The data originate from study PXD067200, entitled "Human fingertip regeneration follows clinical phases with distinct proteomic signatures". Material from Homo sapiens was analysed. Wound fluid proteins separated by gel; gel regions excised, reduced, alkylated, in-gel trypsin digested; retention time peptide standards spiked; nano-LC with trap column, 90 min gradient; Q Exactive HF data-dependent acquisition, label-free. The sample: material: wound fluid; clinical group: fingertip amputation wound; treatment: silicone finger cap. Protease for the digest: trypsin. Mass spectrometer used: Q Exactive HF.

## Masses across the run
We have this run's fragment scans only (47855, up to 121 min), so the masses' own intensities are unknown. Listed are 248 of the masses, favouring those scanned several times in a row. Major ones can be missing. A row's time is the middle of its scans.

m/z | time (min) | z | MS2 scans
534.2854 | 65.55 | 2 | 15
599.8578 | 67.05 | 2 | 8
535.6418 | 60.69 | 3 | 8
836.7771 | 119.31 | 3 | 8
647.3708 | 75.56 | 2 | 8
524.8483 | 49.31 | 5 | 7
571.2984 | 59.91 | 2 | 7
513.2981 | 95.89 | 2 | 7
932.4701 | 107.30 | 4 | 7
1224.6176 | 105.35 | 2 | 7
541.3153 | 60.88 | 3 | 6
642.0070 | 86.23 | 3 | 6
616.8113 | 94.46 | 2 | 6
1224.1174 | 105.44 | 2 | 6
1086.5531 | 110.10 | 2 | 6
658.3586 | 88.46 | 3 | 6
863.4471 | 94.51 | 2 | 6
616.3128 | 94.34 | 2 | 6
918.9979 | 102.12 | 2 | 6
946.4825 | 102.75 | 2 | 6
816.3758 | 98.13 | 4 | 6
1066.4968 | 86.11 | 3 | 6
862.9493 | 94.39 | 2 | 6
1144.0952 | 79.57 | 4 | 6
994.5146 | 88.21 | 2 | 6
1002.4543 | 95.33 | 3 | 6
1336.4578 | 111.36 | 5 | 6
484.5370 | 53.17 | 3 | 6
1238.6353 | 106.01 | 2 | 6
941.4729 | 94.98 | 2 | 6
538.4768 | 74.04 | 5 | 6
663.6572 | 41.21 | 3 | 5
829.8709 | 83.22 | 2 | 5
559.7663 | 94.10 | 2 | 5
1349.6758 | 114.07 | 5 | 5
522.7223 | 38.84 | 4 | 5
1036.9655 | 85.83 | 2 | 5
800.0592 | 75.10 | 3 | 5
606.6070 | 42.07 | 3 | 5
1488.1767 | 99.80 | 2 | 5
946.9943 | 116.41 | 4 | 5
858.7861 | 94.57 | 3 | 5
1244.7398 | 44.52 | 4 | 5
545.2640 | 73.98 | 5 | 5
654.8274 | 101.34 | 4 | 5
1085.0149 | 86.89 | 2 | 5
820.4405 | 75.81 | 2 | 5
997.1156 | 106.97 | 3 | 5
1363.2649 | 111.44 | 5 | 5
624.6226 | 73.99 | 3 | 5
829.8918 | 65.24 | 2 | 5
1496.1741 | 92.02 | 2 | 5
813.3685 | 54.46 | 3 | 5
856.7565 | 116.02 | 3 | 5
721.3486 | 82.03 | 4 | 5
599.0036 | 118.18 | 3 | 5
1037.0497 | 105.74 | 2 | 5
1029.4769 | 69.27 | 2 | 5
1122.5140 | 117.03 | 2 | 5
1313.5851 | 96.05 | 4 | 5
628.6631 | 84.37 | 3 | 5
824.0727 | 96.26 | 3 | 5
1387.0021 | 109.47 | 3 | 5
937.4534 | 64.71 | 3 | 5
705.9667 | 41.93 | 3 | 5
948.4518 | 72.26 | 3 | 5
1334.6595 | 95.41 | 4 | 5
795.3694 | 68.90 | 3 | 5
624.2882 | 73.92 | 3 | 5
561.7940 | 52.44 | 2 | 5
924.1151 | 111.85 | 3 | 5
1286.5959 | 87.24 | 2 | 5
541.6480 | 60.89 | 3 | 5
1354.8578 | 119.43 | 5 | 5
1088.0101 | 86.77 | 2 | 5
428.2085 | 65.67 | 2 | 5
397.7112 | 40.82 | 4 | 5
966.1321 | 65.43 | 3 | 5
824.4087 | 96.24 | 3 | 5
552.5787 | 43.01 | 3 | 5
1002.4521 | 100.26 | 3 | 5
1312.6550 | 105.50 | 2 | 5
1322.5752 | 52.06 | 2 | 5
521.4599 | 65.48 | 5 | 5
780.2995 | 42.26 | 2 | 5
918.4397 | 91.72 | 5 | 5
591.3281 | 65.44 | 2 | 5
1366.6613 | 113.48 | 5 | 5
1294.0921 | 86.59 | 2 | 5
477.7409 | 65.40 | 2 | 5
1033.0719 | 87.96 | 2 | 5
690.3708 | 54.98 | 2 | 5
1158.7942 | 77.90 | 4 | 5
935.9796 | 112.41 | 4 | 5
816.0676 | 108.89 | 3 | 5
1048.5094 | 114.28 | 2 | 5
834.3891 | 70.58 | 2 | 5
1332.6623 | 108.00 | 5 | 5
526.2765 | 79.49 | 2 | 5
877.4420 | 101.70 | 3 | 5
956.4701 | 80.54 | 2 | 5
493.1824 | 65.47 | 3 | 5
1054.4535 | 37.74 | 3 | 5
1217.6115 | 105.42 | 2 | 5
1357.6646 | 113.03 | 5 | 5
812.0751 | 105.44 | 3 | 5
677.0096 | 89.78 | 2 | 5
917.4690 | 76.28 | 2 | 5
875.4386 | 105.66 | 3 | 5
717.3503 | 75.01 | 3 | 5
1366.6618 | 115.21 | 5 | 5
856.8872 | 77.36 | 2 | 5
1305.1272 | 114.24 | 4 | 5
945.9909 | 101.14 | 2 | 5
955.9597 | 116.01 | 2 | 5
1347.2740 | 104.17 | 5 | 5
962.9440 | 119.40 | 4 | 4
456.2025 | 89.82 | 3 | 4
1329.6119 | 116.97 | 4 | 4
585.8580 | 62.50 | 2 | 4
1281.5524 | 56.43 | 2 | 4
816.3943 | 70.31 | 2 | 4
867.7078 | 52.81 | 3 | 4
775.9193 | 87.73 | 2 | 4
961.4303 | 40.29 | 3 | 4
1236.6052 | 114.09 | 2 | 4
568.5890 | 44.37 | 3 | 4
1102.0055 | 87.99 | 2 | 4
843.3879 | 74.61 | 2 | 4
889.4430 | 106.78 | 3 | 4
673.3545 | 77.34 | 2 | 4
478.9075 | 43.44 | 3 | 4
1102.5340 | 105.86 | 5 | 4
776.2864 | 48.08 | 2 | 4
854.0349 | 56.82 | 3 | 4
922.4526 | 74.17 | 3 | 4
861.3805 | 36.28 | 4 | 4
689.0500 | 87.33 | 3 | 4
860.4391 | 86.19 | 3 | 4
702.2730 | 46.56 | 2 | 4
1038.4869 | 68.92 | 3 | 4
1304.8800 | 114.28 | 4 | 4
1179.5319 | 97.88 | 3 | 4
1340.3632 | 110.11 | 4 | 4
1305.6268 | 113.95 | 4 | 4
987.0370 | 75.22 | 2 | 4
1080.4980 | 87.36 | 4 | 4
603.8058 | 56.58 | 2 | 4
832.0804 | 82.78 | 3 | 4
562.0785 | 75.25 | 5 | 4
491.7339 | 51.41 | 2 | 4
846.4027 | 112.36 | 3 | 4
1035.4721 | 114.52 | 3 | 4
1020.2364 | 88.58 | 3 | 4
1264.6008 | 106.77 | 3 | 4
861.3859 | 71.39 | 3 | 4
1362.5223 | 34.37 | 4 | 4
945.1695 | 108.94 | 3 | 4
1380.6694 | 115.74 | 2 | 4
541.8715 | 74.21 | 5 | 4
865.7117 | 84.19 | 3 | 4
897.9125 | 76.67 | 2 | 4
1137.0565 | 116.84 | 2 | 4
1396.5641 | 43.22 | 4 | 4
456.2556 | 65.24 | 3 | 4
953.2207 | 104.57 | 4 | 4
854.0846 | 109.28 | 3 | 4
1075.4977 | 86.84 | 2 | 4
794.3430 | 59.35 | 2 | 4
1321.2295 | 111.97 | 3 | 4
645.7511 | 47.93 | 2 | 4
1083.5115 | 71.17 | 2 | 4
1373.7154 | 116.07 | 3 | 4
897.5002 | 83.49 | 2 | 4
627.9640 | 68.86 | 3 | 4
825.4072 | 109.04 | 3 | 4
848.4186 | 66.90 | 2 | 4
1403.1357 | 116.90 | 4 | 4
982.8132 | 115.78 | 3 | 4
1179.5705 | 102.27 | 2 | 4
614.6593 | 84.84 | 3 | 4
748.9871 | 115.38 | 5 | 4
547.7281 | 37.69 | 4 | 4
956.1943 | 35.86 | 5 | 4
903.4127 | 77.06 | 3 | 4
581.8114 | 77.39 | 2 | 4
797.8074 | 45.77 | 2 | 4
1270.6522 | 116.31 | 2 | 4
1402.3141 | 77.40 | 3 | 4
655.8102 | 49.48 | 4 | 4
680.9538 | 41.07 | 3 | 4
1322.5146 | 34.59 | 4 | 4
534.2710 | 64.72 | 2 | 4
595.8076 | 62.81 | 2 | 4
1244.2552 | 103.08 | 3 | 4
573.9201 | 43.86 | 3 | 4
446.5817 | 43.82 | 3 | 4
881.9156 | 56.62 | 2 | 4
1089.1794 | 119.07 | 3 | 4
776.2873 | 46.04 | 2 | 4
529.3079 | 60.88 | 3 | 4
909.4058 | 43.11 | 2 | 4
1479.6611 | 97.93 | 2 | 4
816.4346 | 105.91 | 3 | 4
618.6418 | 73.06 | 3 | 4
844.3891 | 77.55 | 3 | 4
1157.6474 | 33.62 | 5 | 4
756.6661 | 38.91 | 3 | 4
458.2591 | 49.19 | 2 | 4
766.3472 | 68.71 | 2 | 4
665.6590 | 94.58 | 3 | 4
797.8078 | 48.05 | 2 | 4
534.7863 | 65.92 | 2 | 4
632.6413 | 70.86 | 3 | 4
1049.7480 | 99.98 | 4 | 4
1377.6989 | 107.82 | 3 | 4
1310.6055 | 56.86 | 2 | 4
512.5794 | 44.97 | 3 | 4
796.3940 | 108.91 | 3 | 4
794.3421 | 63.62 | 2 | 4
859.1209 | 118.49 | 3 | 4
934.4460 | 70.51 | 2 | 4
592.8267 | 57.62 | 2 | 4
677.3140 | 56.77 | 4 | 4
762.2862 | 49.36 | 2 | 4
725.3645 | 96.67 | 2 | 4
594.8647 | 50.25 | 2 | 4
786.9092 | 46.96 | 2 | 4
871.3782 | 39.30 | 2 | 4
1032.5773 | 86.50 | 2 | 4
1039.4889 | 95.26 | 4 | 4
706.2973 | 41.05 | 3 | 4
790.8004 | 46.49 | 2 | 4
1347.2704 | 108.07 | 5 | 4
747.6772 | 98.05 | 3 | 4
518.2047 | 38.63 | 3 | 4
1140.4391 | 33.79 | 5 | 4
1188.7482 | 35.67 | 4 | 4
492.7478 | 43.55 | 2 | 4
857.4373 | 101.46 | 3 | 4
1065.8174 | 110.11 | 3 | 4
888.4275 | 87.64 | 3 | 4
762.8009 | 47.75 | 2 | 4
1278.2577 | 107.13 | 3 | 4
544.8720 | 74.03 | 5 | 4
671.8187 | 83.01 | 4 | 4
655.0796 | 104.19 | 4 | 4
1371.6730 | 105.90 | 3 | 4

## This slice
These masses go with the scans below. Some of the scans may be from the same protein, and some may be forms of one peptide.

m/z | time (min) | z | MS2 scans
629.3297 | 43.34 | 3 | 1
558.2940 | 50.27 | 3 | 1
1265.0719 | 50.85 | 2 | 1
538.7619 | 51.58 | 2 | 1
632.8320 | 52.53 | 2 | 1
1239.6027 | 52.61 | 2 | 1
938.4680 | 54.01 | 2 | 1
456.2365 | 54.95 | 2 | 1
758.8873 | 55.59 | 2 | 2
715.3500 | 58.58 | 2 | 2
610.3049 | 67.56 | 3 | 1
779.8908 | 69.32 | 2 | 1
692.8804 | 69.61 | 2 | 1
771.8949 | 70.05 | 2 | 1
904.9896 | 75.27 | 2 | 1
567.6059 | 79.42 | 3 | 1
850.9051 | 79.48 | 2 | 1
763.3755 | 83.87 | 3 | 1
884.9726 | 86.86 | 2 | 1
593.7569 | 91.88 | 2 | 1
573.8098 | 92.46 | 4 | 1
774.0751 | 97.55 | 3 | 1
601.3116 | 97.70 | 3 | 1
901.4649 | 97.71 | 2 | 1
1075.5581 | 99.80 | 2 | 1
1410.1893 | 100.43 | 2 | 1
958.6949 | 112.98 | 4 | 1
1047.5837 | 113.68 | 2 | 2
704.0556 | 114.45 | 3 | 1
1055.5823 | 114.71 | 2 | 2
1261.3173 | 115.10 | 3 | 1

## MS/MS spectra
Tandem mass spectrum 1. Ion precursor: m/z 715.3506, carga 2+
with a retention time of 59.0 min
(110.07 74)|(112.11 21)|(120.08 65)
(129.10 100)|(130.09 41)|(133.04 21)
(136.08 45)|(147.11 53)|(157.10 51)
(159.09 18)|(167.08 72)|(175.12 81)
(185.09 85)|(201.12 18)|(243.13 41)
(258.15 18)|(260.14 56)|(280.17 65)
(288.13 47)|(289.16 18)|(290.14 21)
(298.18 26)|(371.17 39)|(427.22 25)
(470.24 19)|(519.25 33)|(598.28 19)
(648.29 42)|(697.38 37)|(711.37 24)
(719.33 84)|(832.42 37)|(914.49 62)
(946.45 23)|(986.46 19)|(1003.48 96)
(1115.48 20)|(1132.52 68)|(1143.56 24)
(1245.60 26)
Top candidate: (+26)-ASLEGNLAETENR
How sure: probable
Other contenders: nothing close
Labelled peaks:
- y1 +R, 175.12
- y2 +N, 289.16
- y4 +TE, 519.25
- y5 +E, 648.29
- y6 +A, 719.33
- y7 +L, 832.42
- y8 +N, 946.45
- y9 +G, 1003.48
- y10 +E, 1132.52
- y11 +L, 1245.60
- b2 +(+26)-AS, 185.09
- b3 +L, 298.18
- b4 +E, 427.22
- b6 +GN, 598.28
- b7 +L, 711.37
- y9-NH3, 986.46
- b2-H2O, 167.08
- b3-H2O, 280.17
- a2, 157.10
- internal SL, 201.12
- internal LE, 243.13

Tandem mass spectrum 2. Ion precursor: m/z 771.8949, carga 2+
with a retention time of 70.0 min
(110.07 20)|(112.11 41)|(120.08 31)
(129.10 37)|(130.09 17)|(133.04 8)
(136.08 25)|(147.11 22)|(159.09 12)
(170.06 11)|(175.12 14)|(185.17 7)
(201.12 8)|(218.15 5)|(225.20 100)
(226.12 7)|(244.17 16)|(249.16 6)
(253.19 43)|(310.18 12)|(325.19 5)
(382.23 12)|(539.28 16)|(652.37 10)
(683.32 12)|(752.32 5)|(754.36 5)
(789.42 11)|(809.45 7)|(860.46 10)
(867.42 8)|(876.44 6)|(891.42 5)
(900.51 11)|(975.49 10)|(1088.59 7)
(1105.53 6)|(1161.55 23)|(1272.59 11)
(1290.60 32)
Top candidate: (+26)-LLEGEDAHLTQYK
How sure: probable
Other contenders: nothing close
Labelled peaks:
- y1 +K, 147.11
- y2 +Y, 310.18
- y4 +TQ, 539.28
- y5 +L, 652.37
- y6 +H, 789.42
- y7 +A, 860.46
- y8 +D, 975.49
- y10 +GE, 1161.55
- y11 +E, 1290.60
- b2 +(+26)-LL, 253.19
- b3 +E, 382.23
- b6 +GED, 683.32
- b7 +A, 754.36
- b8 +H, 891.42
- y1-H2O, 129.10
- y1-NH3, 130.09
- y11-H2O, 1272.59
- a1, 112.11
- a2, 225.20
- immonium H, 110.07
- immonium Y, 136.08

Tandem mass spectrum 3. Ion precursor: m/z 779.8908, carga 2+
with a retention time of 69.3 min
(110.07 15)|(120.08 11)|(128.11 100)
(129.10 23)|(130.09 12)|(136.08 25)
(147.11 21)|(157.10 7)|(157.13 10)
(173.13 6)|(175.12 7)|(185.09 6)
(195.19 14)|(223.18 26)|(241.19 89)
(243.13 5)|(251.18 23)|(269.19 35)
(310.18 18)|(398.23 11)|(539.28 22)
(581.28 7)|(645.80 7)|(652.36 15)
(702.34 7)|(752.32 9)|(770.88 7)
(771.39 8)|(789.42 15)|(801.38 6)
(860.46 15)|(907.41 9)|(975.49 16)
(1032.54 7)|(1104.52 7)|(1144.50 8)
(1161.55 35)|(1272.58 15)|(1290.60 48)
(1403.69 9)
Compared with scan 2, the neutral mass is about 15.99 Da heavier. Shared peaks include that scan's y2, y4, y5, y6, y7, y8, y10 and y11. Moved by the same mass: that scan's b2 to 269.19, b3 to 398.23, b8 to 907.41.
Top candidate: (ac)-LLEGEDAHLTQYK
How sure: favoured
Other contenders: nothing close
Labelled peaks:
- y1 +K, 147.11
- y2 +Y, 310.18
- y4 +TQ, 539.28
- y5 +L, 652.36
- y6 +H, 789.42
- y7 +A, 860.46
- y8 +D, 975.49
- y9 +E, 1104.52
- y10 +G, 1161.55
- y10^2, 581.28
- y11 +E, 1290.60
- y11^2, 645.80
- y12 +L, 1403.69
- y12^2, 702.34
- b2 +(ac)-LL, 269.19
- b3 +E, 398.23
- b8, 907.41
- y1-H2O, 129.10
- y1-NH3, 130.09
- y11-H2O, 1272.58
- b2-H2O, 251.18
- a1, 128.11
- a2, 241.19
- precursor-H2O^2, 770.88
- internal LE, 243.13
- immonium H, 110.07
- immonium Y, 136.08
- precursor-H2O^2 iso1, 771.39

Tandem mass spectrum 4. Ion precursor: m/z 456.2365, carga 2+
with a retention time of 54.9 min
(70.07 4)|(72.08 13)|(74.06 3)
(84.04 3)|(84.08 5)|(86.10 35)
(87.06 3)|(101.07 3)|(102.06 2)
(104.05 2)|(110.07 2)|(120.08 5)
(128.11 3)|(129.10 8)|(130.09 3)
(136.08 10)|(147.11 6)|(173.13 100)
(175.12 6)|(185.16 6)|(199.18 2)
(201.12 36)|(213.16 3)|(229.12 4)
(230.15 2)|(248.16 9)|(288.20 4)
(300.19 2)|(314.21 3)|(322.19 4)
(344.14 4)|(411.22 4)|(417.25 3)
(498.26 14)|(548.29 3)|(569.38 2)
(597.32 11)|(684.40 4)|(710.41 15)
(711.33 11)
Top candidate: none found

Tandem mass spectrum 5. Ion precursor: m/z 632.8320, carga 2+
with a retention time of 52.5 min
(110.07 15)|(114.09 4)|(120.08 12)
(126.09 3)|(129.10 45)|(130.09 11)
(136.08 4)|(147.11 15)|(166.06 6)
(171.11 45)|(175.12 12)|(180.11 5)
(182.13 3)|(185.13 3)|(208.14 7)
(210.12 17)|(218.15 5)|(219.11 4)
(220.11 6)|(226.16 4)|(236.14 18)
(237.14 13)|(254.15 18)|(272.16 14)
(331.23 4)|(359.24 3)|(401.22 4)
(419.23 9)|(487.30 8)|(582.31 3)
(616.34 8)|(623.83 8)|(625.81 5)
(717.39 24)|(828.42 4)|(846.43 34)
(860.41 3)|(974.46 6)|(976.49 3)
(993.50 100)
Top candidate: TK(ac)FETEQALR
How sure: favoured
Other contenders: (ac)-TKFETEQALR (outside chance)
Labelled peaks (best match):
- y1 +R, 175.12
- y3 +AL, 359.24
- y4 +Q, 487.30
- y5 +E, 616.34
- y6 +T, 717.39
- y7 +E, 846.43
- y8 +F, 993.50
- y9^2 +K(ac), 582.31
- b2 +TK(ac), 272.16
- b3 +F, 419.23
- y7-H2O, 828.42
- b2-H2O, 254.15
- b3-H2O, 401.22
- precursor-H2O^2, 623.83
- internal AL, 185.13
- immonium F, 120.08
- immonium K(ac)-NH3, 126.09

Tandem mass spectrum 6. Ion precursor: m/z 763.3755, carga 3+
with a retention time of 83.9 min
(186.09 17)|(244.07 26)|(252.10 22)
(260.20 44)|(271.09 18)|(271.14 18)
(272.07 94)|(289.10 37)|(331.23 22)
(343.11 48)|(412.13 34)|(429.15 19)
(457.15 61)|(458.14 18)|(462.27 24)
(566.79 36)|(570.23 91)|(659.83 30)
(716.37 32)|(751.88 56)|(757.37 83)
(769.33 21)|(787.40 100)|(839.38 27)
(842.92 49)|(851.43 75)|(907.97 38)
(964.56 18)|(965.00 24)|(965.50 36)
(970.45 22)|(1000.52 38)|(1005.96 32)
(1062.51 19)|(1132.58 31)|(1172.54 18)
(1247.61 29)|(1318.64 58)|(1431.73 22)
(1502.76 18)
Top candidate: QC(cam)ANLQAAIADAEQRGEMALK
How sure: secure
Other contenders: nothing close
Labelled peaks:
- y2 +LK, 260.20
- y3 +A, 331.23
- y4 +M, 462.27
- y10, 1132.58
- y10^2, 566.79
- y11 +D, 1247.61
- y12 +A, 1318.64
- y12^2, 659.83
- y13 +I, 1431.73
- y13^2, 716.37
- y14 +A, 1502.76
- y14^2, 751.88
- y15^2 +A, 787.40
- y16^2 +Q, 851.43
- y17^2 +L, 907.97
- y18^2 +N, 965.00
- y19^2 +A, 1000.52
- b2 +QC(cam), 289.10
- y16-NH3^2, 842.92
- b2-H2O, 271.09
- b2-NH3, 272.07
- b3-NH3, 343.11
- b4-NH3, 457.15
- b5-NH3, 570.23
- b7-NH3, 769.33
- b8-H2O, 839.38
- b18-H2O^2, 970.45
- b19-H2O^2, 1005.96
- precursor-H2O^3, 757.37
- internal AN, 186.09
- internal QAA, 271.14
- y18^2 iso1, 965.50

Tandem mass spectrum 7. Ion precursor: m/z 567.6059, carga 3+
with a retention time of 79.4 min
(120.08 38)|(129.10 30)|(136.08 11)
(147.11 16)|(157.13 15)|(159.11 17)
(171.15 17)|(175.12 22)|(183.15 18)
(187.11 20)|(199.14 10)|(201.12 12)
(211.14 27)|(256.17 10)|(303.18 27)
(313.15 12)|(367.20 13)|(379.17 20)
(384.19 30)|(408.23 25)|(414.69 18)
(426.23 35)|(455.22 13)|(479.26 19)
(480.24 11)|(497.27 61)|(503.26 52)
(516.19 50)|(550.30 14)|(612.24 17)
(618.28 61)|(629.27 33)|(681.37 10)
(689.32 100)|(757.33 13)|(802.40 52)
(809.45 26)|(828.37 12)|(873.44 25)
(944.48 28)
Top candidate: (ac)-QC(cam)ANLQAAIADAEQR
How sure: probable
Other contenders: nothing close
Labelled peaks:
- y1 +R, 175.12
- y2 +Q, 303.18
- y4 +AE, 503.26
- y5 +D, 618.28
- y6 +A, 689.32
- y7 +I, 802.40
- y8 +A, 873.44
- y9 +A, 944.48
- b4, 516.19
- b5 +L, 629.27
- b6 +Q, 757.33
- b7 +A, 828.37
- b5-NH3, 612.24
- internal AAI, 256.17

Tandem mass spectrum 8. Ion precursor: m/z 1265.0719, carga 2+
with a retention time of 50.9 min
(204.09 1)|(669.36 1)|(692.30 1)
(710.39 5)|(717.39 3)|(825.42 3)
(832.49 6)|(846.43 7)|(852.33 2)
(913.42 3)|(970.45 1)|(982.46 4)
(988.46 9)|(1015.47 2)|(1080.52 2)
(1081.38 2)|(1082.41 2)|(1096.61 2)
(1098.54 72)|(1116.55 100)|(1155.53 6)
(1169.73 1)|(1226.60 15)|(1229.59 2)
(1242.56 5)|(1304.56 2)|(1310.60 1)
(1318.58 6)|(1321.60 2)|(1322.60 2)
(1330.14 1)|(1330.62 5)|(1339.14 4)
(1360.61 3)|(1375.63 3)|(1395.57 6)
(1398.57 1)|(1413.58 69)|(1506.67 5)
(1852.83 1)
Top candidate: M(ox)AGNAEPPPAGAAC(cam)PQDRRSC(cam)SGR
How sure: outside chance
Other contenders: nothing close
Labelled peaks:
- y18^2, 970.45
- b19^2, 982.46
- y11-H2O, 1360.61
- y17-NH3^2, 913.42

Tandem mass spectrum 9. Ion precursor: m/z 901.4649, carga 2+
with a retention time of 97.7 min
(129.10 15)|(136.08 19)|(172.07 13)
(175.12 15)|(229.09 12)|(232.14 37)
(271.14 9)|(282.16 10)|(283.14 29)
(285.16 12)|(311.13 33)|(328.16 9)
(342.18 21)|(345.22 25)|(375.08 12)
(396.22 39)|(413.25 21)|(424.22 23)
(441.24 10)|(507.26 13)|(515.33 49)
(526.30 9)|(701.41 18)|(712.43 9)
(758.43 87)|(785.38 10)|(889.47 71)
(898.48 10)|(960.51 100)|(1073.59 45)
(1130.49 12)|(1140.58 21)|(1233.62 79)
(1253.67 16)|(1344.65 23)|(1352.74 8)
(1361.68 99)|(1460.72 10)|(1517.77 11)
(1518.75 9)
Top candidate: LGNGVQC(cam)LAMGWGLLGR
How sure: secure
Other contenders: nothing close
Labelled peaks:
- y1 +R, 175.12
- y2 +G, 232.14
- y3 +L, 345.22
- y5 +GL, 515.33
- y6 +W, 701.41
- y7 +G, 758.43
- y8 +M, 889.47
- y9 +A, 960.51
- y10 +L, 1073.59
- y11 +C(cam), 1233.62
- y12 +Q, 1361.68
- y14 +GV, 1517.77
- b3 +LGN, 285.16
- b4 +G, 342.18
- b5 +V, 441.24
- y12-NH3, 1344.65
- b5-NH3, 424.22
- a5, 413.25
- internal GN, 172.07
- internal GNG, 229.09
- internal NGV, 271.14
- internal GNGV, 328.16

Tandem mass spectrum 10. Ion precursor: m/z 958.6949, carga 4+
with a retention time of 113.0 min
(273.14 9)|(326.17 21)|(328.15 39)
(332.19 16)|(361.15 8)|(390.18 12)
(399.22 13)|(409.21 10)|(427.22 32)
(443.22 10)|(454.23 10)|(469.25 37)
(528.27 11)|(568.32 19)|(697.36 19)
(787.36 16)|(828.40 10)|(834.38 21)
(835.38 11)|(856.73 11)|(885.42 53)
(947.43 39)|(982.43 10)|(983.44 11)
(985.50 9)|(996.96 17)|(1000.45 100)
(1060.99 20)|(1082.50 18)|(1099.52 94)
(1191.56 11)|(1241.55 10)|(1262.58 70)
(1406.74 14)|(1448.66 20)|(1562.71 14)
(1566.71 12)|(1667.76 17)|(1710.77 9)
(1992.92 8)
Top candidate: unassigned

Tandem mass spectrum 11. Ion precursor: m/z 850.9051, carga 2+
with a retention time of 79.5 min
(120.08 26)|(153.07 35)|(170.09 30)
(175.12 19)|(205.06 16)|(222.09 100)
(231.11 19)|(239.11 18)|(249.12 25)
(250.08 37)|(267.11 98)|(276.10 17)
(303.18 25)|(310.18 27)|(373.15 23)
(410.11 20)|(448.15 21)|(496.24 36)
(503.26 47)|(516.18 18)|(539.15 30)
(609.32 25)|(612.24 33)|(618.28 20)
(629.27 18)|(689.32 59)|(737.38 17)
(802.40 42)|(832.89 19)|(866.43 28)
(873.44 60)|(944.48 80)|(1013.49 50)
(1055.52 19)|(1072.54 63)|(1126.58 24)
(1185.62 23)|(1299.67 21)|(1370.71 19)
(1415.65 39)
Same neutral mass as scan 7, in a different charge state and at about the same time. Recurring here: scan 7's y1, y2, y4, y5, y6, y7, y8 and y9.
Top candidate: (ac)-QC(cam)ANLQAAIADAEQR
How sure: probable
Other contenders: nothing close
Labelled peaks:
- y1 +R, 175.12
- y2 +Q, 303.18
- y4 +AE, 503.26
- y5 +D, 618.28
- y6 +A, 689.32
- y7 +I, 802.40
- y8 +A, 873.44
- y9 +A, 944.48
- y10 +Q, 1072.54
- y11 +L, 1185.62
- y12 +N, 1299.67
- y13 +A, 1370.71
- b4, 516.18
- b5 +L, 629.27
- y10-NH3, 1055.52
- b5-NH3, 612.24

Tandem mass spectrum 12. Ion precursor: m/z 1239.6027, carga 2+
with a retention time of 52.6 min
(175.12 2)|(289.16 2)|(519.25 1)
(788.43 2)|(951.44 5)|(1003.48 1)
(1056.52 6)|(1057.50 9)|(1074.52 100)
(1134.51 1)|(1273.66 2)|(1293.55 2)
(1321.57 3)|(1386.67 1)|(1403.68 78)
Top candidate: unidentified

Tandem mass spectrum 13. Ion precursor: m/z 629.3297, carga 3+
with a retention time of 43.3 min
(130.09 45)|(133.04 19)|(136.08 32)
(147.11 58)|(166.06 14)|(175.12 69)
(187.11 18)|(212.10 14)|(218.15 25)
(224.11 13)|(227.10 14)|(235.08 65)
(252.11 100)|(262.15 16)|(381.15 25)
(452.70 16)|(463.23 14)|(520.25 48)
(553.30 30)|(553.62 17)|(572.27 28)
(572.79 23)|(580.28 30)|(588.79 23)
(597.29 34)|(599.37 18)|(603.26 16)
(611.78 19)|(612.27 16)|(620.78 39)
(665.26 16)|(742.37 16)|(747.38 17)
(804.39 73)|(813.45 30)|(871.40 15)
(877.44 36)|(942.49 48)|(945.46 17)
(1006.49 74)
Top candidate: unknown

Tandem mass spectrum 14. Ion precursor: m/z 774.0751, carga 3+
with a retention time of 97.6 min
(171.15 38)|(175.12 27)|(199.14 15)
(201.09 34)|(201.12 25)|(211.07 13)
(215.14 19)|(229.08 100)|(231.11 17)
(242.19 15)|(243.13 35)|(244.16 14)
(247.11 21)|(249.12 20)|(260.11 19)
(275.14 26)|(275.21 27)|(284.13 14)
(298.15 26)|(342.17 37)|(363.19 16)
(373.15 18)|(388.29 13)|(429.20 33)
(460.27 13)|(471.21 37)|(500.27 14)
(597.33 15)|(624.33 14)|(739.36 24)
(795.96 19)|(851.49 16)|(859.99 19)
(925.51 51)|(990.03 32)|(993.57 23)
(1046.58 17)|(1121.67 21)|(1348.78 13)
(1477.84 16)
Top candidate: (ac)-ADLEMQIENLKEELAYLKK
How sure: probable
Other contenders: nothing close
Labelled peaks:
- y2 +KK, 275.21
- y3 +L, 388.29
- y8, 993.57
- y11 +NLK, 1348.78
- y12 +E, 1477.84
- y13^2 +I, 795.96
- y14^2 +Q, 859.99
- y15^2 +M, 925.51
- y16^2 +E, 990.03
- y17^2 +L, 1046.58
- b2 +(ac)-AD, 229.08
- b3 +L, 342.17
- b4 +E, 471.21
- b2-H2O, 211.07
- a2, 201.09
- internal LE-CO, 215.14
- internal LK, 242.19
- internal LE, 243.13
- internal MQ, 260.11
- internal LKEE, 500.27

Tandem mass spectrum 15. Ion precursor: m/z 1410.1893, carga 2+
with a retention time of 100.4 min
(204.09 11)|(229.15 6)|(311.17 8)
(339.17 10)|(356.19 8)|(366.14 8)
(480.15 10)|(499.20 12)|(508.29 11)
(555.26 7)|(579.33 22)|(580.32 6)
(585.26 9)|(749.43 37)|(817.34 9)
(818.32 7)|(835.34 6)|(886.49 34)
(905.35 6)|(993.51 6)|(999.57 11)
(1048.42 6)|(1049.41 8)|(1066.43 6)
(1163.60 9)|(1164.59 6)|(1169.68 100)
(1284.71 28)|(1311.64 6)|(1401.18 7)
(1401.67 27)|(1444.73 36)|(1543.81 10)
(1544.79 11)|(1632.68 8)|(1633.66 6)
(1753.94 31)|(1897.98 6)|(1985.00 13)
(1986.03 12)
Top candidate: QAGVC(cam)FGDSGSPLVC(cam)N(deam)GLIHGIASFVR
How sure: secure
Other contenders: nothing close
Labelled peaks:
- y4, 508.29
- y5 +A, 579.33
- y7 +GI, 749.43
- y8 +H, 886.49
- y9 +I, 999.57
- y11 +GL, 1169.68
- y12 +N(deam), 1284.71
- y13 +C(cam), 1444.73
- y14 +V, 1543.81
- y16 +PL, 1753.94
- y18 +GS, 1897.98
- b4, 356.19
- b8, 835.34
- b11 +SGS, 1066.43
- b4-NH3, 339.17
- b5-NH3, 499.20
- b8-H2O, 817.34
- b8-NH3, 818.32
- b9-NH3, 905.35
- b11-H2O, 1048.42
- b11-NH3, 1049.41
- b16-H2O, 1632.68
- b16-NH3, 1633.66
- precursor-H2O^2, 1401.18
- precursor-NH3^2, 1401.67
- internal C(cam)FGD, 480.15

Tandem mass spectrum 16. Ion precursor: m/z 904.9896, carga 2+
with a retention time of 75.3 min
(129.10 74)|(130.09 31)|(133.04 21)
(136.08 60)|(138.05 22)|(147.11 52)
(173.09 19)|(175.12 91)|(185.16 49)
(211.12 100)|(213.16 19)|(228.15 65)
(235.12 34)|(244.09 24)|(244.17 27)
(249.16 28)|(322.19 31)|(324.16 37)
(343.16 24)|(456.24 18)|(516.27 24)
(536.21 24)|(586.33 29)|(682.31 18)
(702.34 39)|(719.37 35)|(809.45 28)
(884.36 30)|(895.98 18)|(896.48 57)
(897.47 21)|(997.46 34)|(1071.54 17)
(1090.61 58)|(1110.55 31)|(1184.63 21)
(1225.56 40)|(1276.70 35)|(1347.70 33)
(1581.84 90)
Top candidate: ARPHAWPFMVSLQLR
How sure: probable
Other contenders: nothing close
Labelled peaks:
- y1 +R, 175.12
- y9, 1090.61
- y10 +W, 1276.70
- y11 +A, 1347.70
- y13 +PH, 1581.84
- b2 +AR, 228.15
- b6, 719.37
- b2-NH3, 211.12
- b5-NH3, 516.27
- b6-NH3, 702.34
- precursor-H2O^2, 895.98
- precursor-NH3^2, 896.48
- internal PH, 235.12

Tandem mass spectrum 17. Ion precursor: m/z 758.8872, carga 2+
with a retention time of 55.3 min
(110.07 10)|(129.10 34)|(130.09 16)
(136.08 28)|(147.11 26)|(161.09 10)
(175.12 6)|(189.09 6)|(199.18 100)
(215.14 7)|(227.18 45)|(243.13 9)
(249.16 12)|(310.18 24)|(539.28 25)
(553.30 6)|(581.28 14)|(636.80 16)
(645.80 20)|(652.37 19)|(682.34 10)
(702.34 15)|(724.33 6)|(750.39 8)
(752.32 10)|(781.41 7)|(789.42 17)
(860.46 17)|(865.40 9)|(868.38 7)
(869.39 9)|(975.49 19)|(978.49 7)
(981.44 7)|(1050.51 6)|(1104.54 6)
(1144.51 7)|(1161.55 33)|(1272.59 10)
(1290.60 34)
Against scan 2, this peptide measures about 26.02 Da lighter. Recurring here: scan 2's y2, y4, y5, y6, y7, y8, y10 and y11. Shifted by that mass: that scan's b2 to 227.18, b8 to 865.40.
Top candidate: LLEGEDAHLTQYK
How sure: secure
Other contenders: nothing close
Labelled peaks:
- y1 +K, 147.11
- y2 +Y, 310.18
- y4 +TQ, 539.28
- y5 +L, 652.37
- y6 +H, 789.42
- y7 +A, 860.46
- y8 +D, 975.49
- y9 +E, 1104.54
- y10 +G, 1161.55
- y10^2, 581.28
- y11 +E, 1290.60
- y11^2, 645.80
- y12^2 +L, 702.34
- b2 +LL, 227.18
- b8, 865.40
- b9 +L, 978.49
- y1-H2O, 129.10
- y1-NH3, 130.09
- y11-H2O, 1272.59
- y11-H2O^2, 636.80
- a2, 199.18
- internal LT, 215.14
- internal LE, 243.13
- immonium H, 110.07
- immonium Y, 136.08

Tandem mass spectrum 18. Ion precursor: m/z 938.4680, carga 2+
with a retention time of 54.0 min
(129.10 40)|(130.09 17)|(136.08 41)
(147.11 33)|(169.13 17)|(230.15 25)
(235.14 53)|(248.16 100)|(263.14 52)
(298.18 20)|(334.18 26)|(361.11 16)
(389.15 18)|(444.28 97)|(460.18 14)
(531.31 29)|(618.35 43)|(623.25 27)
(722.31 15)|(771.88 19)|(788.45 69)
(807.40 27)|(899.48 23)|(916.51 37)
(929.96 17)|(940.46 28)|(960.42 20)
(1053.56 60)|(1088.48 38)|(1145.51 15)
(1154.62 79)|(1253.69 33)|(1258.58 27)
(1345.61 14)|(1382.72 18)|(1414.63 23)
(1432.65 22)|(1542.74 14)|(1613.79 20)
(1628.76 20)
Top candidate: VYAC(cam)EVTHQGLSSPVTK
How sure: secure
Other contenders: nothing close
Labelled peaks:
- y1 +K, 147.11
- y2 +T, 248.16
- y4 +PV, 444.28
- y5 +S, 531.31
- y6 +S, 618.35
- y8 +GL, 788.45
- y9 +Q, 916.51
- y10 +H, 1053.56
- y11 +T, 1154.62
- y12 +V, 1253.69
- y13 +E, 1382.72
- y14 +C(cam), 1542.74
- y14^2, 771.88
- y15 +A, 1613.79
- y15^2, 807.40
- b2 +VY, 263.14
- b3 +A, 334.18
- b5 +C(cam)E, 623.25
- b6 +V, 722.31
- b8 +TH, 960.42
- b9 +Q, 1088.48
- b10 +G, 1145.51
- b11 +L, 1258.58
- b12 +S, 1345.61
- b13 +S, 1432.65
- b15 +PV, 1628.76
- y1-H2O, 129.10
- y1-NH3, 130.09
- y2-H2O, 230.15
- y9-NH3, 899.48
- b13-H2O, 1414.63
- a2, 235.14
- precursor-NH3^2, 929.96
- internal PVT, 298.18
- internal AC(cam)E, 361.11
- internal C(cam)EV, 389.15
- internal AC(cam)EV, 460.18
- immonium Y, 136.08

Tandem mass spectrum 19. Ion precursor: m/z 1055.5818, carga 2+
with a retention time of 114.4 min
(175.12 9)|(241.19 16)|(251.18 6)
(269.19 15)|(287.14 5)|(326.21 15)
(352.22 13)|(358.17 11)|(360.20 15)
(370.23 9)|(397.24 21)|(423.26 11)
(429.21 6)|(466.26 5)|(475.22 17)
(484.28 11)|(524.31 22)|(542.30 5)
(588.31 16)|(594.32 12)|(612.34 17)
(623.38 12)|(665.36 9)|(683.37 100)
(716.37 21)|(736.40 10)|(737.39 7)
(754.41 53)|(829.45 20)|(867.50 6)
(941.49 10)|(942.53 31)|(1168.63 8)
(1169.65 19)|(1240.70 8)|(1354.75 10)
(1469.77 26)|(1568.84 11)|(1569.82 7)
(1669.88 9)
Top candidate: (ac)-ILTATVDNANILLQIDNAR
How sure: favoured
Other contenders: nothing close
Labelled peaks:
- y1 +R, 175.12
- y3 +NA, 360.20
- y4 +D, 475.22
- y5 +I, 588.31
- y6 +Q, 716.37
- y7 +L, 829.45
- y8 +L, 942.53
- y10 +NI, 1169.65
- y11 +A, 1240.70
- y12 +N, 1354.75
- y13 +D, 1469.77
- y14 +V, 1568.84
- y15 +T, 1669.88
- b2 +(ac)-IL, 269.19
- b3 +T, 370.23
- b9, 941.49
- b11 +NI, 1168.63
- y11-NH3^2, 612.34
- b2-H2O, 251.18
- b3-H2O, 352.22
- b4-H2O, 423.26
- b5-H2O, 524.31
- b6-H2O, 623.38
- a2, 241.19

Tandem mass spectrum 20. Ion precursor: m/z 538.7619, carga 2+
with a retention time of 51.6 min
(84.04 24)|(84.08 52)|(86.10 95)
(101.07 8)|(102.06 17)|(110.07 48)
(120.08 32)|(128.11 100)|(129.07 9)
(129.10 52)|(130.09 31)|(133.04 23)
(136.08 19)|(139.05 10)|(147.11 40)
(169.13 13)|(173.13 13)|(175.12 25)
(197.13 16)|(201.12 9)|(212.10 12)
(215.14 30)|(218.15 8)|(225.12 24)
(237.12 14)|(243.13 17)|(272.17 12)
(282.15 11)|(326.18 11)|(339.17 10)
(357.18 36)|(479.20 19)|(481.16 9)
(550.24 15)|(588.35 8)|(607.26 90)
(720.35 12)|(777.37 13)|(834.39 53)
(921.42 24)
Top candidate: (ac)-LSGGLGAGSC(cam)R
How sure: probable
Other contenders: nothing close
Labelled peaks:
- y1 +R, 175.12
- y4 +GSC(cam), 479.20
- y5 +A, 550.24
- y6 +G, 607.26
- y7 +L, 720.35
- y8 +G, 777.37
- y9 +G, 834.39
- y10 +S, 921.42
- b2 +(ac)-LS, 243.13
- b4 +GG, 357.18
- b2-H2O, 225.12
- b3-H2O, 282.15
- b4-H2O, 339.17
- a1, 128.11
- a2, 215.14
- internal GA-CO, 101.07
- internal GA, 129.07
- immonium L/I, 86.10
- immonium C(cam), 133.04

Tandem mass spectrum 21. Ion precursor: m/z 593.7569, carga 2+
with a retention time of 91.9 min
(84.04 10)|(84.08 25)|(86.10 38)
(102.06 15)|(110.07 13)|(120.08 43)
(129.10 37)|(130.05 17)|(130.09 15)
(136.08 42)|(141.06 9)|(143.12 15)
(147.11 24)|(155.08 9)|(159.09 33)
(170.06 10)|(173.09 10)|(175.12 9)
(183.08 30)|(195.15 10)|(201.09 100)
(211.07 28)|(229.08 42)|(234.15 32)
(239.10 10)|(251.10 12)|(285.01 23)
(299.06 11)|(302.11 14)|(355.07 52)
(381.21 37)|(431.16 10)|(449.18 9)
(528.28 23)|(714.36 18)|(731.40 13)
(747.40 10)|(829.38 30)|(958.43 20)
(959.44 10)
Top candidate: (ac)-DAEDWFFSK
How sure: favoured
Other contenders: nothing close
Labelled peaks:
- y1 +K, 147.11
- y2 +S, 234.15
- y3 +F, 381.21
- y4 +F, 528.28
- y5 +W, 714.36
- y6 +D, 829.38
- y7 +E, 958.43
- b2 +(ac)-DA, 229.08
- y1-H2O, 129.10
- y1-NH3, 130.09
- b2-H2O, 211.07
- a1, 130.05
- a2, 201.09
- internal DW, 302.11
- internal EDW, 431.16
- internal DWF, 449.18
- immonium E-H2O, 84.04
- immonium K-NH3, 84.08
- immonium E, 102.06
- immonium F, 120.08
- immonium W, 159.09

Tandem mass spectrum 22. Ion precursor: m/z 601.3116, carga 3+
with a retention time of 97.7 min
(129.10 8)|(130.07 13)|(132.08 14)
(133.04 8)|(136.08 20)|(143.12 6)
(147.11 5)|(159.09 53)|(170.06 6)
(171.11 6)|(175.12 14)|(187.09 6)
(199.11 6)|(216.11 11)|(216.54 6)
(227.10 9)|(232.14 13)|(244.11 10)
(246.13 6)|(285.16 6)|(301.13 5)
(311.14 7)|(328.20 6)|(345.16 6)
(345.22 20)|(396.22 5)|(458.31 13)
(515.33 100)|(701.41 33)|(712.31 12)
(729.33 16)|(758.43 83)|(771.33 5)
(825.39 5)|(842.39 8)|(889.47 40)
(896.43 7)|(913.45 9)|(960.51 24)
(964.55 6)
The same neutral mass as scan 9, in a different charge state and at about the same time. Shared peaks include that scan's y1, y2, y3, y5, y6, y7, y8 and y9.
Top candidate: LGNGVQC(cam)LAMGWGLLGR
How sure: secure
Other contenders: nothing close
Labelled peaks:
- y1 +R, 175.12
- y2 +G, 232.14
- y3 +L, 345.22
- y4 +L, 458.31
- y5 +G, 515.33
- y6 +W, 701.41
- y7 +G, 758.43
- y8 +M, 889.47
- y9 +A, 960.51
- b2 +LG, 171.11
- b3 +N, 285.16
- b7, 729.33
- b9 +LA, 913.45
- y3-NH3, 328.20
- b7-NH3, 712.31
- b8-NH3, 825.39
- b9-NH3, 896.43
- a2, 143.12
- internal GW-CO, 216.11
- internal GW, 244.11
- internal GWG, 301.13
- internal C(cam)LA, 345.16
- immonium C(cam), 133.04
- immonium W, 159.09

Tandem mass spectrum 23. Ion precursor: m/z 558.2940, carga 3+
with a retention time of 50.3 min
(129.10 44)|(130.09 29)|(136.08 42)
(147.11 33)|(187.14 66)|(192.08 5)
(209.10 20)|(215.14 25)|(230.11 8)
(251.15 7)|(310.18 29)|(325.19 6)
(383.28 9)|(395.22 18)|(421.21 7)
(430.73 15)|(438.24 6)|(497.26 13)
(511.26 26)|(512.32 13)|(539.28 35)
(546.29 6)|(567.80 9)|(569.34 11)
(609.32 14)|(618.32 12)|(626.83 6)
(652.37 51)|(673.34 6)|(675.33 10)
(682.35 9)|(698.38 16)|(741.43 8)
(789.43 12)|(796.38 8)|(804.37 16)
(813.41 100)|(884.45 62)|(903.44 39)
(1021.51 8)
Relative to scan 17, this peptide measures about 156.10 Da heavier. Recurring here: scan 17's y1, y2, y4, y5 and y6. Moved by the same mass: that scan's b2 to 383.28 (b3 here), b8 to 1021.51 (b9 here).
Top candidate: RLLEGEDAHLTQYK
How sure: secure
Other contenders: nothing close
Labelled peaks:
- y1 +K, 147.11
- y2 +Y, 310.18
- y3 +Q, 438.24
- y4 +T, 539.28
- y5 +L, 652.37
- y6 +H, 789.43
- y6^2, 395.22
- y7^2 +A, 430.73
- b3 +RLL, 383.28
- b4 +E, 512.32
- b5 +G, 569.34
- b6 +E, 698.38
- b7 +D, 813.41
- b8 +A, 884.45
- b9 +H, 1021.51
- b9^2, 511.26
- b10^2 +L, 567.80
- b11^2 +T, 618.32
- b12^2 +Q, 682.35
- y1-H2O, 129.10
- y1-NH3, 130.09
- y3-NH3, 421.21
- b7-NH3, 796.38
- b11-H2O^2, 609.32
- b12-H2O^2, 673.34
- internal LT-CO, 187.14
- internal AH, 209.10
- internal LT, 215.14
- internal TQ, 230.11
- internal HL, 251.15
- immonium Y, 136.08

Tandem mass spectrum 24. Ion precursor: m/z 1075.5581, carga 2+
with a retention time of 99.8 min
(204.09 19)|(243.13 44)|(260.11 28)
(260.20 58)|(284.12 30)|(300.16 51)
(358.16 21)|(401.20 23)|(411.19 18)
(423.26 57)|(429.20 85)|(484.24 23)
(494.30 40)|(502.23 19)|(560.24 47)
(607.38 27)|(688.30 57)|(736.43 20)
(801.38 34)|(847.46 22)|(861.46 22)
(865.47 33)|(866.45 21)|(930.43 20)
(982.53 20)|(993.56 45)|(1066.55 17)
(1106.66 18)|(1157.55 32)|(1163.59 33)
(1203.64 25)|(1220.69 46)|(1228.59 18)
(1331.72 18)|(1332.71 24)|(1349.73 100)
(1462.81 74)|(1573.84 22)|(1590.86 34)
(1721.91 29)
Top candidate: ADLEMQIENLKEELAYLK
How sure: secure
Other contenders: nothing close
Labelled peaks:
- y2 +LK, 260.20
- y3 +Y, 423.26
- y4 +A, 494.30
- y5 +L, 607.38
- y6 +E, 736.43
- y7 +E, 865.47
- y8 +K, 993.56
- y9 +L, 1106.66
- y10 +N, 1220.69
- y11 +E, 1349.73
- y12 +I, 1462.81
- y13 +Q, 1590.86
- y14 +M, 1721.91
- y14^2, 861.46
- y16^2 +LE, 982.53
- b3 +ADL, 300.16
- b4 +E, 429.20
- b5 +M, 560.24
- b6 +Q, 688.30
- b7 +I, 801.38
- b8 +E, 930.43
- b10 +NL, 1157.55
- y7-H2O, 847.46
- y11-H2O, 1331.72
- y11-NH3, 1332.71
- y13-NH3, 1573.84
- b4-H2O, 411.19
- a4, 401.20
- precursor-H2O^2, 1066.55
- internal LE, 243.13
- internal MQ, 260.11
- internal DLE, 358.16
- internal LEMQ, 502.23

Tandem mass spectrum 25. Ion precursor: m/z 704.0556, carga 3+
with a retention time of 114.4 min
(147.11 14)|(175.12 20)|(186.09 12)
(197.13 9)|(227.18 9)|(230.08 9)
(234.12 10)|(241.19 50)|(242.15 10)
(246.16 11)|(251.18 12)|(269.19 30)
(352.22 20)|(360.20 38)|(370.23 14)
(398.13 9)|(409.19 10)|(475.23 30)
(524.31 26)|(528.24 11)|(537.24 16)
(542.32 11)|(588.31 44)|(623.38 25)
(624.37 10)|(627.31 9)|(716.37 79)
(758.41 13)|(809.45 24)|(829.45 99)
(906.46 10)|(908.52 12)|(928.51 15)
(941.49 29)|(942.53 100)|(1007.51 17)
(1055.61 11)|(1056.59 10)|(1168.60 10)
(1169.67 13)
Top candidate: (ac)-ILTATVDNANILLQIDNAR
How sure: favoured
Other contenders: nothing close
Labelled peaks:
- y1 +R, 175.12
- y2 +A, 246.16
- y3 +N, 360.20
- y4 +D, 475.23
- y5 +I, 588.31
- y6 +Q, 716.37
- y7 +L, 829.45
- y8 +L, 942.53
- y9 +I, 1055.61
- y10 +N, 1169.67
- b2 +(ac)-IL, 269.19
- b3 +T, 370.23
- b5 +AT, 542.32
- b9, 941.49
- b11 +NI, 1168.60
- b2-H2O, 251.18
- b3-H2O, 352.22
- b5-H2O, 524.31
- b6-H2O, 623.38
- a2, 241.19
- internal NA, 186.09
- internal IL, 227.18
- internal DN, 230.08
- internal LQ, 242.15

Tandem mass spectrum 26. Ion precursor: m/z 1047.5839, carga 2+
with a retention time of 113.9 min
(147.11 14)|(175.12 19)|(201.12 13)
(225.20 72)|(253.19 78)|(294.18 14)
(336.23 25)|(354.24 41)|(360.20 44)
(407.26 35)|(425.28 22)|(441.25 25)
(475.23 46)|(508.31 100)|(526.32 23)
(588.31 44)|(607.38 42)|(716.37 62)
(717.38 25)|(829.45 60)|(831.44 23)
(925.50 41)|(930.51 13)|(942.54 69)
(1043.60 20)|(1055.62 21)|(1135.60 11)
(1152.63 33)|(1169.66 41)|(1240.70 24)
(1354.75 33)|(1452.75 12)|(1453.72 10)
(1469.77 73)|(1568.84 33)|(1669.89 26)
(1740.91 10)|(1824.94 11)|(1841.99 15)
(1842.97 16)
Top candidate: (+26)-ILTATVDNANILLQIDNAR
How sure: favoured
Other contenders: nothing close
Labelled peaks:
- y1 +R, 175.12
- y3 +NA, 360.20
- y4 +D, 475.23
- y5 +I, 588.31
- y6 +Q, 716.37
- y7 +L, 829.45
- y8 +L, 942.54
- y9 +I, 1055.62
- y10 +N, 1169.66
- y11 +A, 1240.70
- y12 +N, 1354.75
- y13 +D, 1469.77
- y14 +V, 1568.84
- y15 +T, 1669.89
- y16 +A, 1740.91
- b2 +(+26)-IL, 253.19
- b3 +T, 354.24
- b4 +A, 425.28
- b5 +T, 526.32
- b9, 925.50
- b11 +NI, 1152.63
- y13-NH3, 1452.75
- y17-NH3, 1824.94
- b3-H2O, 336.23
- b4-H2O, 407.26
- b5-H2O, 508.31
- b6-H2O, 607.38
- b11-NH3, 1135.60
- a2, 225.20
- internal TV, 201.12

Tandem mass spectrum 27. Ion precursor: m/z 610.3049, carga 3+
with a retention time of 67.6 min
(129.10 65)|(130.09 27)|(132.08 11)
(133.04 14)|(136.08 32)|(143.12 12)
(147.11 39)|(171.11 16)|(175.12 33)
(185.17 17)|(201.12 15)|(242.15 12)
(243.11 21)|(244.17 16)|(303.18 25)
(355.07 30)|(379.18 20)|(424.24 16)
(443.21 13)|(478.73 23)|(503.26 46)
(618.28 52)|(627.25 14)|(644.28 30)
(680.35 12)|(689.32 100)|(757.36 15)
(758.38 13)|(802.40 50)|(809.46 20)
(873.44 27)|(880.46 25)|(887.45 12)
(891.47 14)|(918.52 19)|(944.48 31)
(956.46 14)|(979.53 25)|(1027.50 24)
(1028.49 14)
Relative to scan 7, this peptide measures about 128.10 Da heavier. The peaks in common include that scan's y1, y2, y4, y5, y6, y7, y8 and y9. Moved by the same mass: that scan's b4 to 644.28 (b5 here), b5 to 757.36 (b6 here), b7 to 956.46 (b8 here).
Top candidate: (ac)-KQC(cam)ANLQAAIADAEQR
How sure: favoured
Other contenders: nothing close
Labelled peaks:
- y1 +R, 175.12
- y2 +Q, 303.18
- y4 +AE, 503.26
- y5 +D, 618.28
- y6 +A, 689.32
- y7 +I, 802.40
- y8 +A, 873.44
- y9 +A, 944.48
- b1 +(ac)-K, 171.11
- b5, 644.28
- b6 +L, 757.36
- b6^2, 379.18
- b7^2 +Q, 443.21
- b8 +A, 956.46
- b8^2, 478.73
- b9 +A, 1027.50
- b5-NH3, 627.25
- a1, 143.12
- internal LQ, 242.15
- immonium C(cam), 133.04

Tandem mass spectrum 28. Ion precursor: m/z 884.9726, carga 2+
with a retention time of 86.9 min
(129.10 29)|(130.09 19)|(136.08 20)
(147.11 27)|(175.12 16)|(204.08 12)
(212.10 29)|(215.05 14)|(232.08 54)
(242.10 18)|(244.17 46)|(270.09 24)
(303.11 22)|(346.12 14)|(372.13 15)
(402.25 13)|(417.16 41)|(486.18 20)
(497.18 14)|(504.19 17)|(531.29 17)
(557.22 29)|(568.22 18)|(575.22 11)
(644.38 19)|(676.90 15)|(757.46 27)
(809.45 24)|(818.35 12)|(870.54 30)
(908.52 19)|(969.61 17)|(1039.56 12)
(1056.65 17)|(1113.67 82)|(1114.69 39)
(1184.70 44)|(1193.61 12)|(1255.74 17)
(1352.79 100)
Top candidate: AC(cam)ANPAAGSVILLENLR
How sure: secure
Other contenders: nothing close
Labelled peaks:
- y1 +R, 175.12
- y3 +NL, 402.25
- y4 +E, 531.29
- y5 +L, 644.38
- y6 +L, 757.46
- y7 +I, 870.54
- y8 +V, 969.61
- y9 +S, 1056.65
- y10 +G, 1113.67
- y11 +A, 1184.70
- y12 +A, 1255.74
- y13 +P, 1352.79
- y13^2, 676.90
- b2 +AC(cam), 232.08
- b3 +A, 303.11
- b4 +N, 417.16
- b5-NH3, 497.18
- b6-NH3, 568.22
- a2, 204.08
- internal NP, 212.10
- internal C(cam)AN, 346.12

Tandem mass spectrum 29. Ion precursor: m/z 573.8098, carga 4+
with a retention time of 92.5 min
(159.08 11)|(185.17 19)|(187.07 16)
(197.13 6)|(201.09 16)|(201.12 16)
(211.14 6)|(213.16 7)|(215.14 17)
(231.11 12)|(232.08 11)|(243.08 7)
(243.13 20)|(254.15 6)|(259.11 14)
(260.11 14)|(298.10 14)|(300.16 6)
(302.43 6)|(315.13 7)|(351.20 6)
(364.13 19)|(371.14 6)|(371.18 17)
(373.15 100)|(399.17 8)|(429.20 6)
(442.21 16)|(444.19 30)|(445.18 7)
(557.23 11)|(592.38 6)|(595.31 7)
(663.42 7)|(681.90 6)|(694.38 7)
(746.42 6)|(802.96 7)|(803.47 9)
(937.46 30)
Top candidate: ADLEMQIENLKE(me)ELAYLKK
How sure: outside chance
Other contenders: ADLEMQIENLKEE(me)LAYLKK (outside chance)
Labelled peaks (best match):
- y11^2, 681.90
- y12^2 +E, 746.42
- y13^2 +I, 802.96
- b2 +AD, 187.07
- b3 +L, 300.16
- b4 +E, 429.20
- a2, 159.08
- y13^2 iso1, 803.47

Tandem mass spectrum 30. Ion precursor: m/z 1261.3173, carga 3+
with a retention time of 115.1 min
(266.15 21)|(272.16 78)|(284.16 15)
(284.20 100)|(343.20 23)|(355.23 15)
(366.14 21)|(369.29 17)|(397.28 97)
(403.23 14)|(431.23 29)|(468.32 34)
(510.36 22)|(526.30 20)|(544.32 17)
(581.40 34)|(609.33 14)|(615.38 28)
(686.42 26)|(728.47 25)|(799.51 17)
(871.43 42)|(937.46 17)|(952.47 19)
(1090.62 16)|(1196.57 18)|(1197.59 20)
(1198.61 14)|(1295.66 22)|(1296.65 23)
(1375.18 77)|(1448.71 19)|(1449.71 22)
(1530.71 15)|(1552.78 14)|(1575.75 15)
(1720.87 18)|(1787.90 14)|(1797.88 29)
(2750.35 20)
Top candidate: TVAAPSVFIFPPSDEQLK(cam)SGTASVVC(cam)LLNNFYPR
How sure: outside chance
Other contenders: nothing close
Labelled peaks:
- y9, 1196.57
- y10 +V, 1295.66
- y13 +ASV, 1552.78
- y16 +SGT, 1797.88
- y24^2, 1375.18
- y25^2 +F, 1448.71
- b3 +TVA, 272.16
- b4 +A, 343.20
- internal PSVF, 431.23
- internal PSVFI, 544.32

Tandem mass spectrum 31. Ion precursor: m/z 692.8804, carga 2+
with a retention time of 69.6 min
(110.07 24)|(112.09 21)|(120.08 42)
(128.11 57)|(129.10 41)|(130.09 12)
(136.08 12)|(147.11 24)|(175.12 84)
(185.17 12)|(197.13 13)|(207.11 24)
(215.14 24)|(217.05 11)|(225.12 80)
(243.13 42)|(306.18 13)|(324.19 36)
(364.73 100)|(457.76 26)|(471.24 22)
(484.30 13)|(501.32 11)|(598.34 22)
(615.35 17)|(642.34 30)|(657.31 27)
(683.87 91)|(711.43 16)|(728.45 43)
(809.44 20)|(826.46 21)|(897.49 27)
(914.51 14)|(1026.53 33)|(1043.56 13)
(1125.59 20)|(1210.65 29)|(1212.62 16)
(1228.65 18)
Top candidate: (ac)-LSVEADINGLRR
How sure: probable
Other contenders: nothing close
Labelled peaks:
- y1 +R, 175.12
- y4 +GLR, 501.32
- y6 +IN, 728.45
- y6^2, 364.73
- y8 +AD, 914.51
- y8^2, 457.76
- y9 +E, 1043.56
- b2 +(ac)-LS, 243.13
- b4 +VE, 471.24
- b6 +AD, 657.31
- b11, 1210.65
- y4-NH3, 484.30
- y5-NH3, 598.34
- y6-NH3, 711.43
- y7-NH3, 826.46
- y8-NH3, 897.49
- y9-NH3, 1026.53
- y11-NH3, 1212.62
- b2-H2O, 225.12
- b3-H2O, 324.19
- a1, 128.11
- a2, 215.14
- precursor-H2O^2, 683.87
- immonium R-NH3, 112.09

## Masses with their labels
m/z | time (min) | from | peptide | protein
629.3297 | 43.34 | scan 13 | unlabelled | -
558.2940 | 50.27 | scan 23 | RLLEGEDAHLTQYK | KRT17 (or a close relative)
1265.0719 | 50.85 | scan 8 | M(ox)AGNAEPPPAGAAC(cam)PQDRRSC(cam)SGR (only a guess) | -
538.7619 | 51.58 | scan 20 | (ac)-LSGGLGAGSC(cam)R | KRT17 (or a close relative)
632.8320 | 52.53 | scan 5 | TK(ac)FETEQALR (site uncertain) | KRT17 (or a close relative)
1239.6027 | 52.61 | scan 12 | unlabelled | -
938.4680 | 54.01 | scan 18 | VYAC(cam)EVTHQGLSSPVTK | Immunoglobulin kappa light chain (P0DOX7) (or a close relative)
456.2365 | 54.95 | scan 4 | unlabelled | -
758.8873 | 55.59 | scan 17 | LLEGEDAHLTQYK | KRT17 (or a close relative)
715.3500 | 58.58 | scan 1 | (+26)-ASLEGNLAETENR | KRT17 (or a close relative)
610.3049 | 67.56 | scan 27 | (ac)-KQC(cam)ANLQAAIADAEQR (uncertain) | KRT6A (or a close relative), if the peptide is right
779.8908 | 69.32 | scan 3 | (ac)-LLEGEDAHLTQYK (uncertain) | KRT17 (or a close relative), if the peptide is right
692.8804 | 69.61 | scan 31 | (ac)-LSVEADINGLRR | KRT17 (or a close relative)
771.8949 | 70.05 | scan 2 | (+26)-LLEGEDAHLTQYK | KRT17 (or a close relative)
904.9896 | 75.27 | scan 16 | ARPHAWPFMVSLQLR | ELANE
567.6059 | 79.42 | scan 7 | (ac)-QC(cam)ANLQAAIADAEQR | KRT6A (or a close relative)
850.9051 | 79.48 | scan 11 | (ac)-QC(cam)ANLQAAIADAEQR | KRT6A (or a close relative)
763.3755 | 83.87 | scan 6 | QC(cam)ANLQAAIADAEQRGEMALK | KRT6A (or a close relative)
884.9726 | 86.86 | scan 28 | AC(cam)ANPAAGSVILLENLR | PGK1
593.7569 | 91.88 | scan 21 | (ac)-DAEDWFFSK (uncertain) | KRT17 (or a close relative), if the peptide is right
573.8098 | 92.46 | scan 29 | ADLEMQIENLKE(me)ELAYLKK (only a guess) | KRT17 (or a close relative), if the peptide is right
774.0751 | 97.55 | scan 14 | (ac)-ADLEMQIENLKEELAYLKK | KRT17 (or a close relative)
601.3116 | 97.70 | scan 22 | LGNGVQC(cam)LAMGWGLLGR | ELANE
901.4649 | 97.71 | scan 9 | LGNGVQC(cam)LAMGWGLLGR | ELANE
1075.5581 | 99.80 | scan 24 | ADLEMQIENLKEELAYLK | KRT17 (or a close relative)
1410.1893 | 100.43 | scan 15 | QAGVC(cam)FGDSGSPLVC(cam)N(deam)GLIHGIASFVR | ELANE
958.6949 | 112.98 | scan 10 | unlabelled | -
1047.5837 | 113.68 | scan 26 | (+26)-ILTATVDNANILLQIDNAR (uncertain) | KRT17 (or a close relative), if the peptide is right
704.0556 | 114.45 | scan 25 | (ac)-ILTATVDNANILLQIDNAR (uncertain) | KRT17 (or a close relative), if the peptide is right
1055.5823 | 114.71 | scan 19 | (ac)-ILTATVDNANILLQIDNAR (uncertain) | KRT17 (or a close relative), if the peptide is right
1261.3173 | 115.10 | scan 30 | TVAAPSVFIFPPSDEQLK(cam)SGTASVVC(cam)LLNNFYPR (only a guess) | Immunoglobulin kappa light chain (P0DOX7) (or a close relative), if the peptide is right

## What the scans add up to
- Scans 1, 2, 5, 14, 17, 20, 23, 24 and 31: 8 peptides of Keratin, type I cytoskeletal 17 (KRT17, Q04695). These scans cover residues 31-41, 171-192, 202-220, 322-334 and 386-399 of its 432 residues. 1 of the peptides could also come from a close relative. Scans 3, 19, 21, 25, 26 and 29 may belong here too.
- Scans 6, 7 and 11: 2 peptides of Keratin, type II cytoskeletal 6A (KRT6A, P02538). These scans cover residues 401-421 of its 564 residues. Each could also come from a close relative. Scan 27 may belong here too.
- Scans 9, 15, 16 and 22: 3 peptides of Neutrophil elastase (ELANE, P08246). These scans cover residues 36-50, 145-161 and 194-220 of its 267 residues.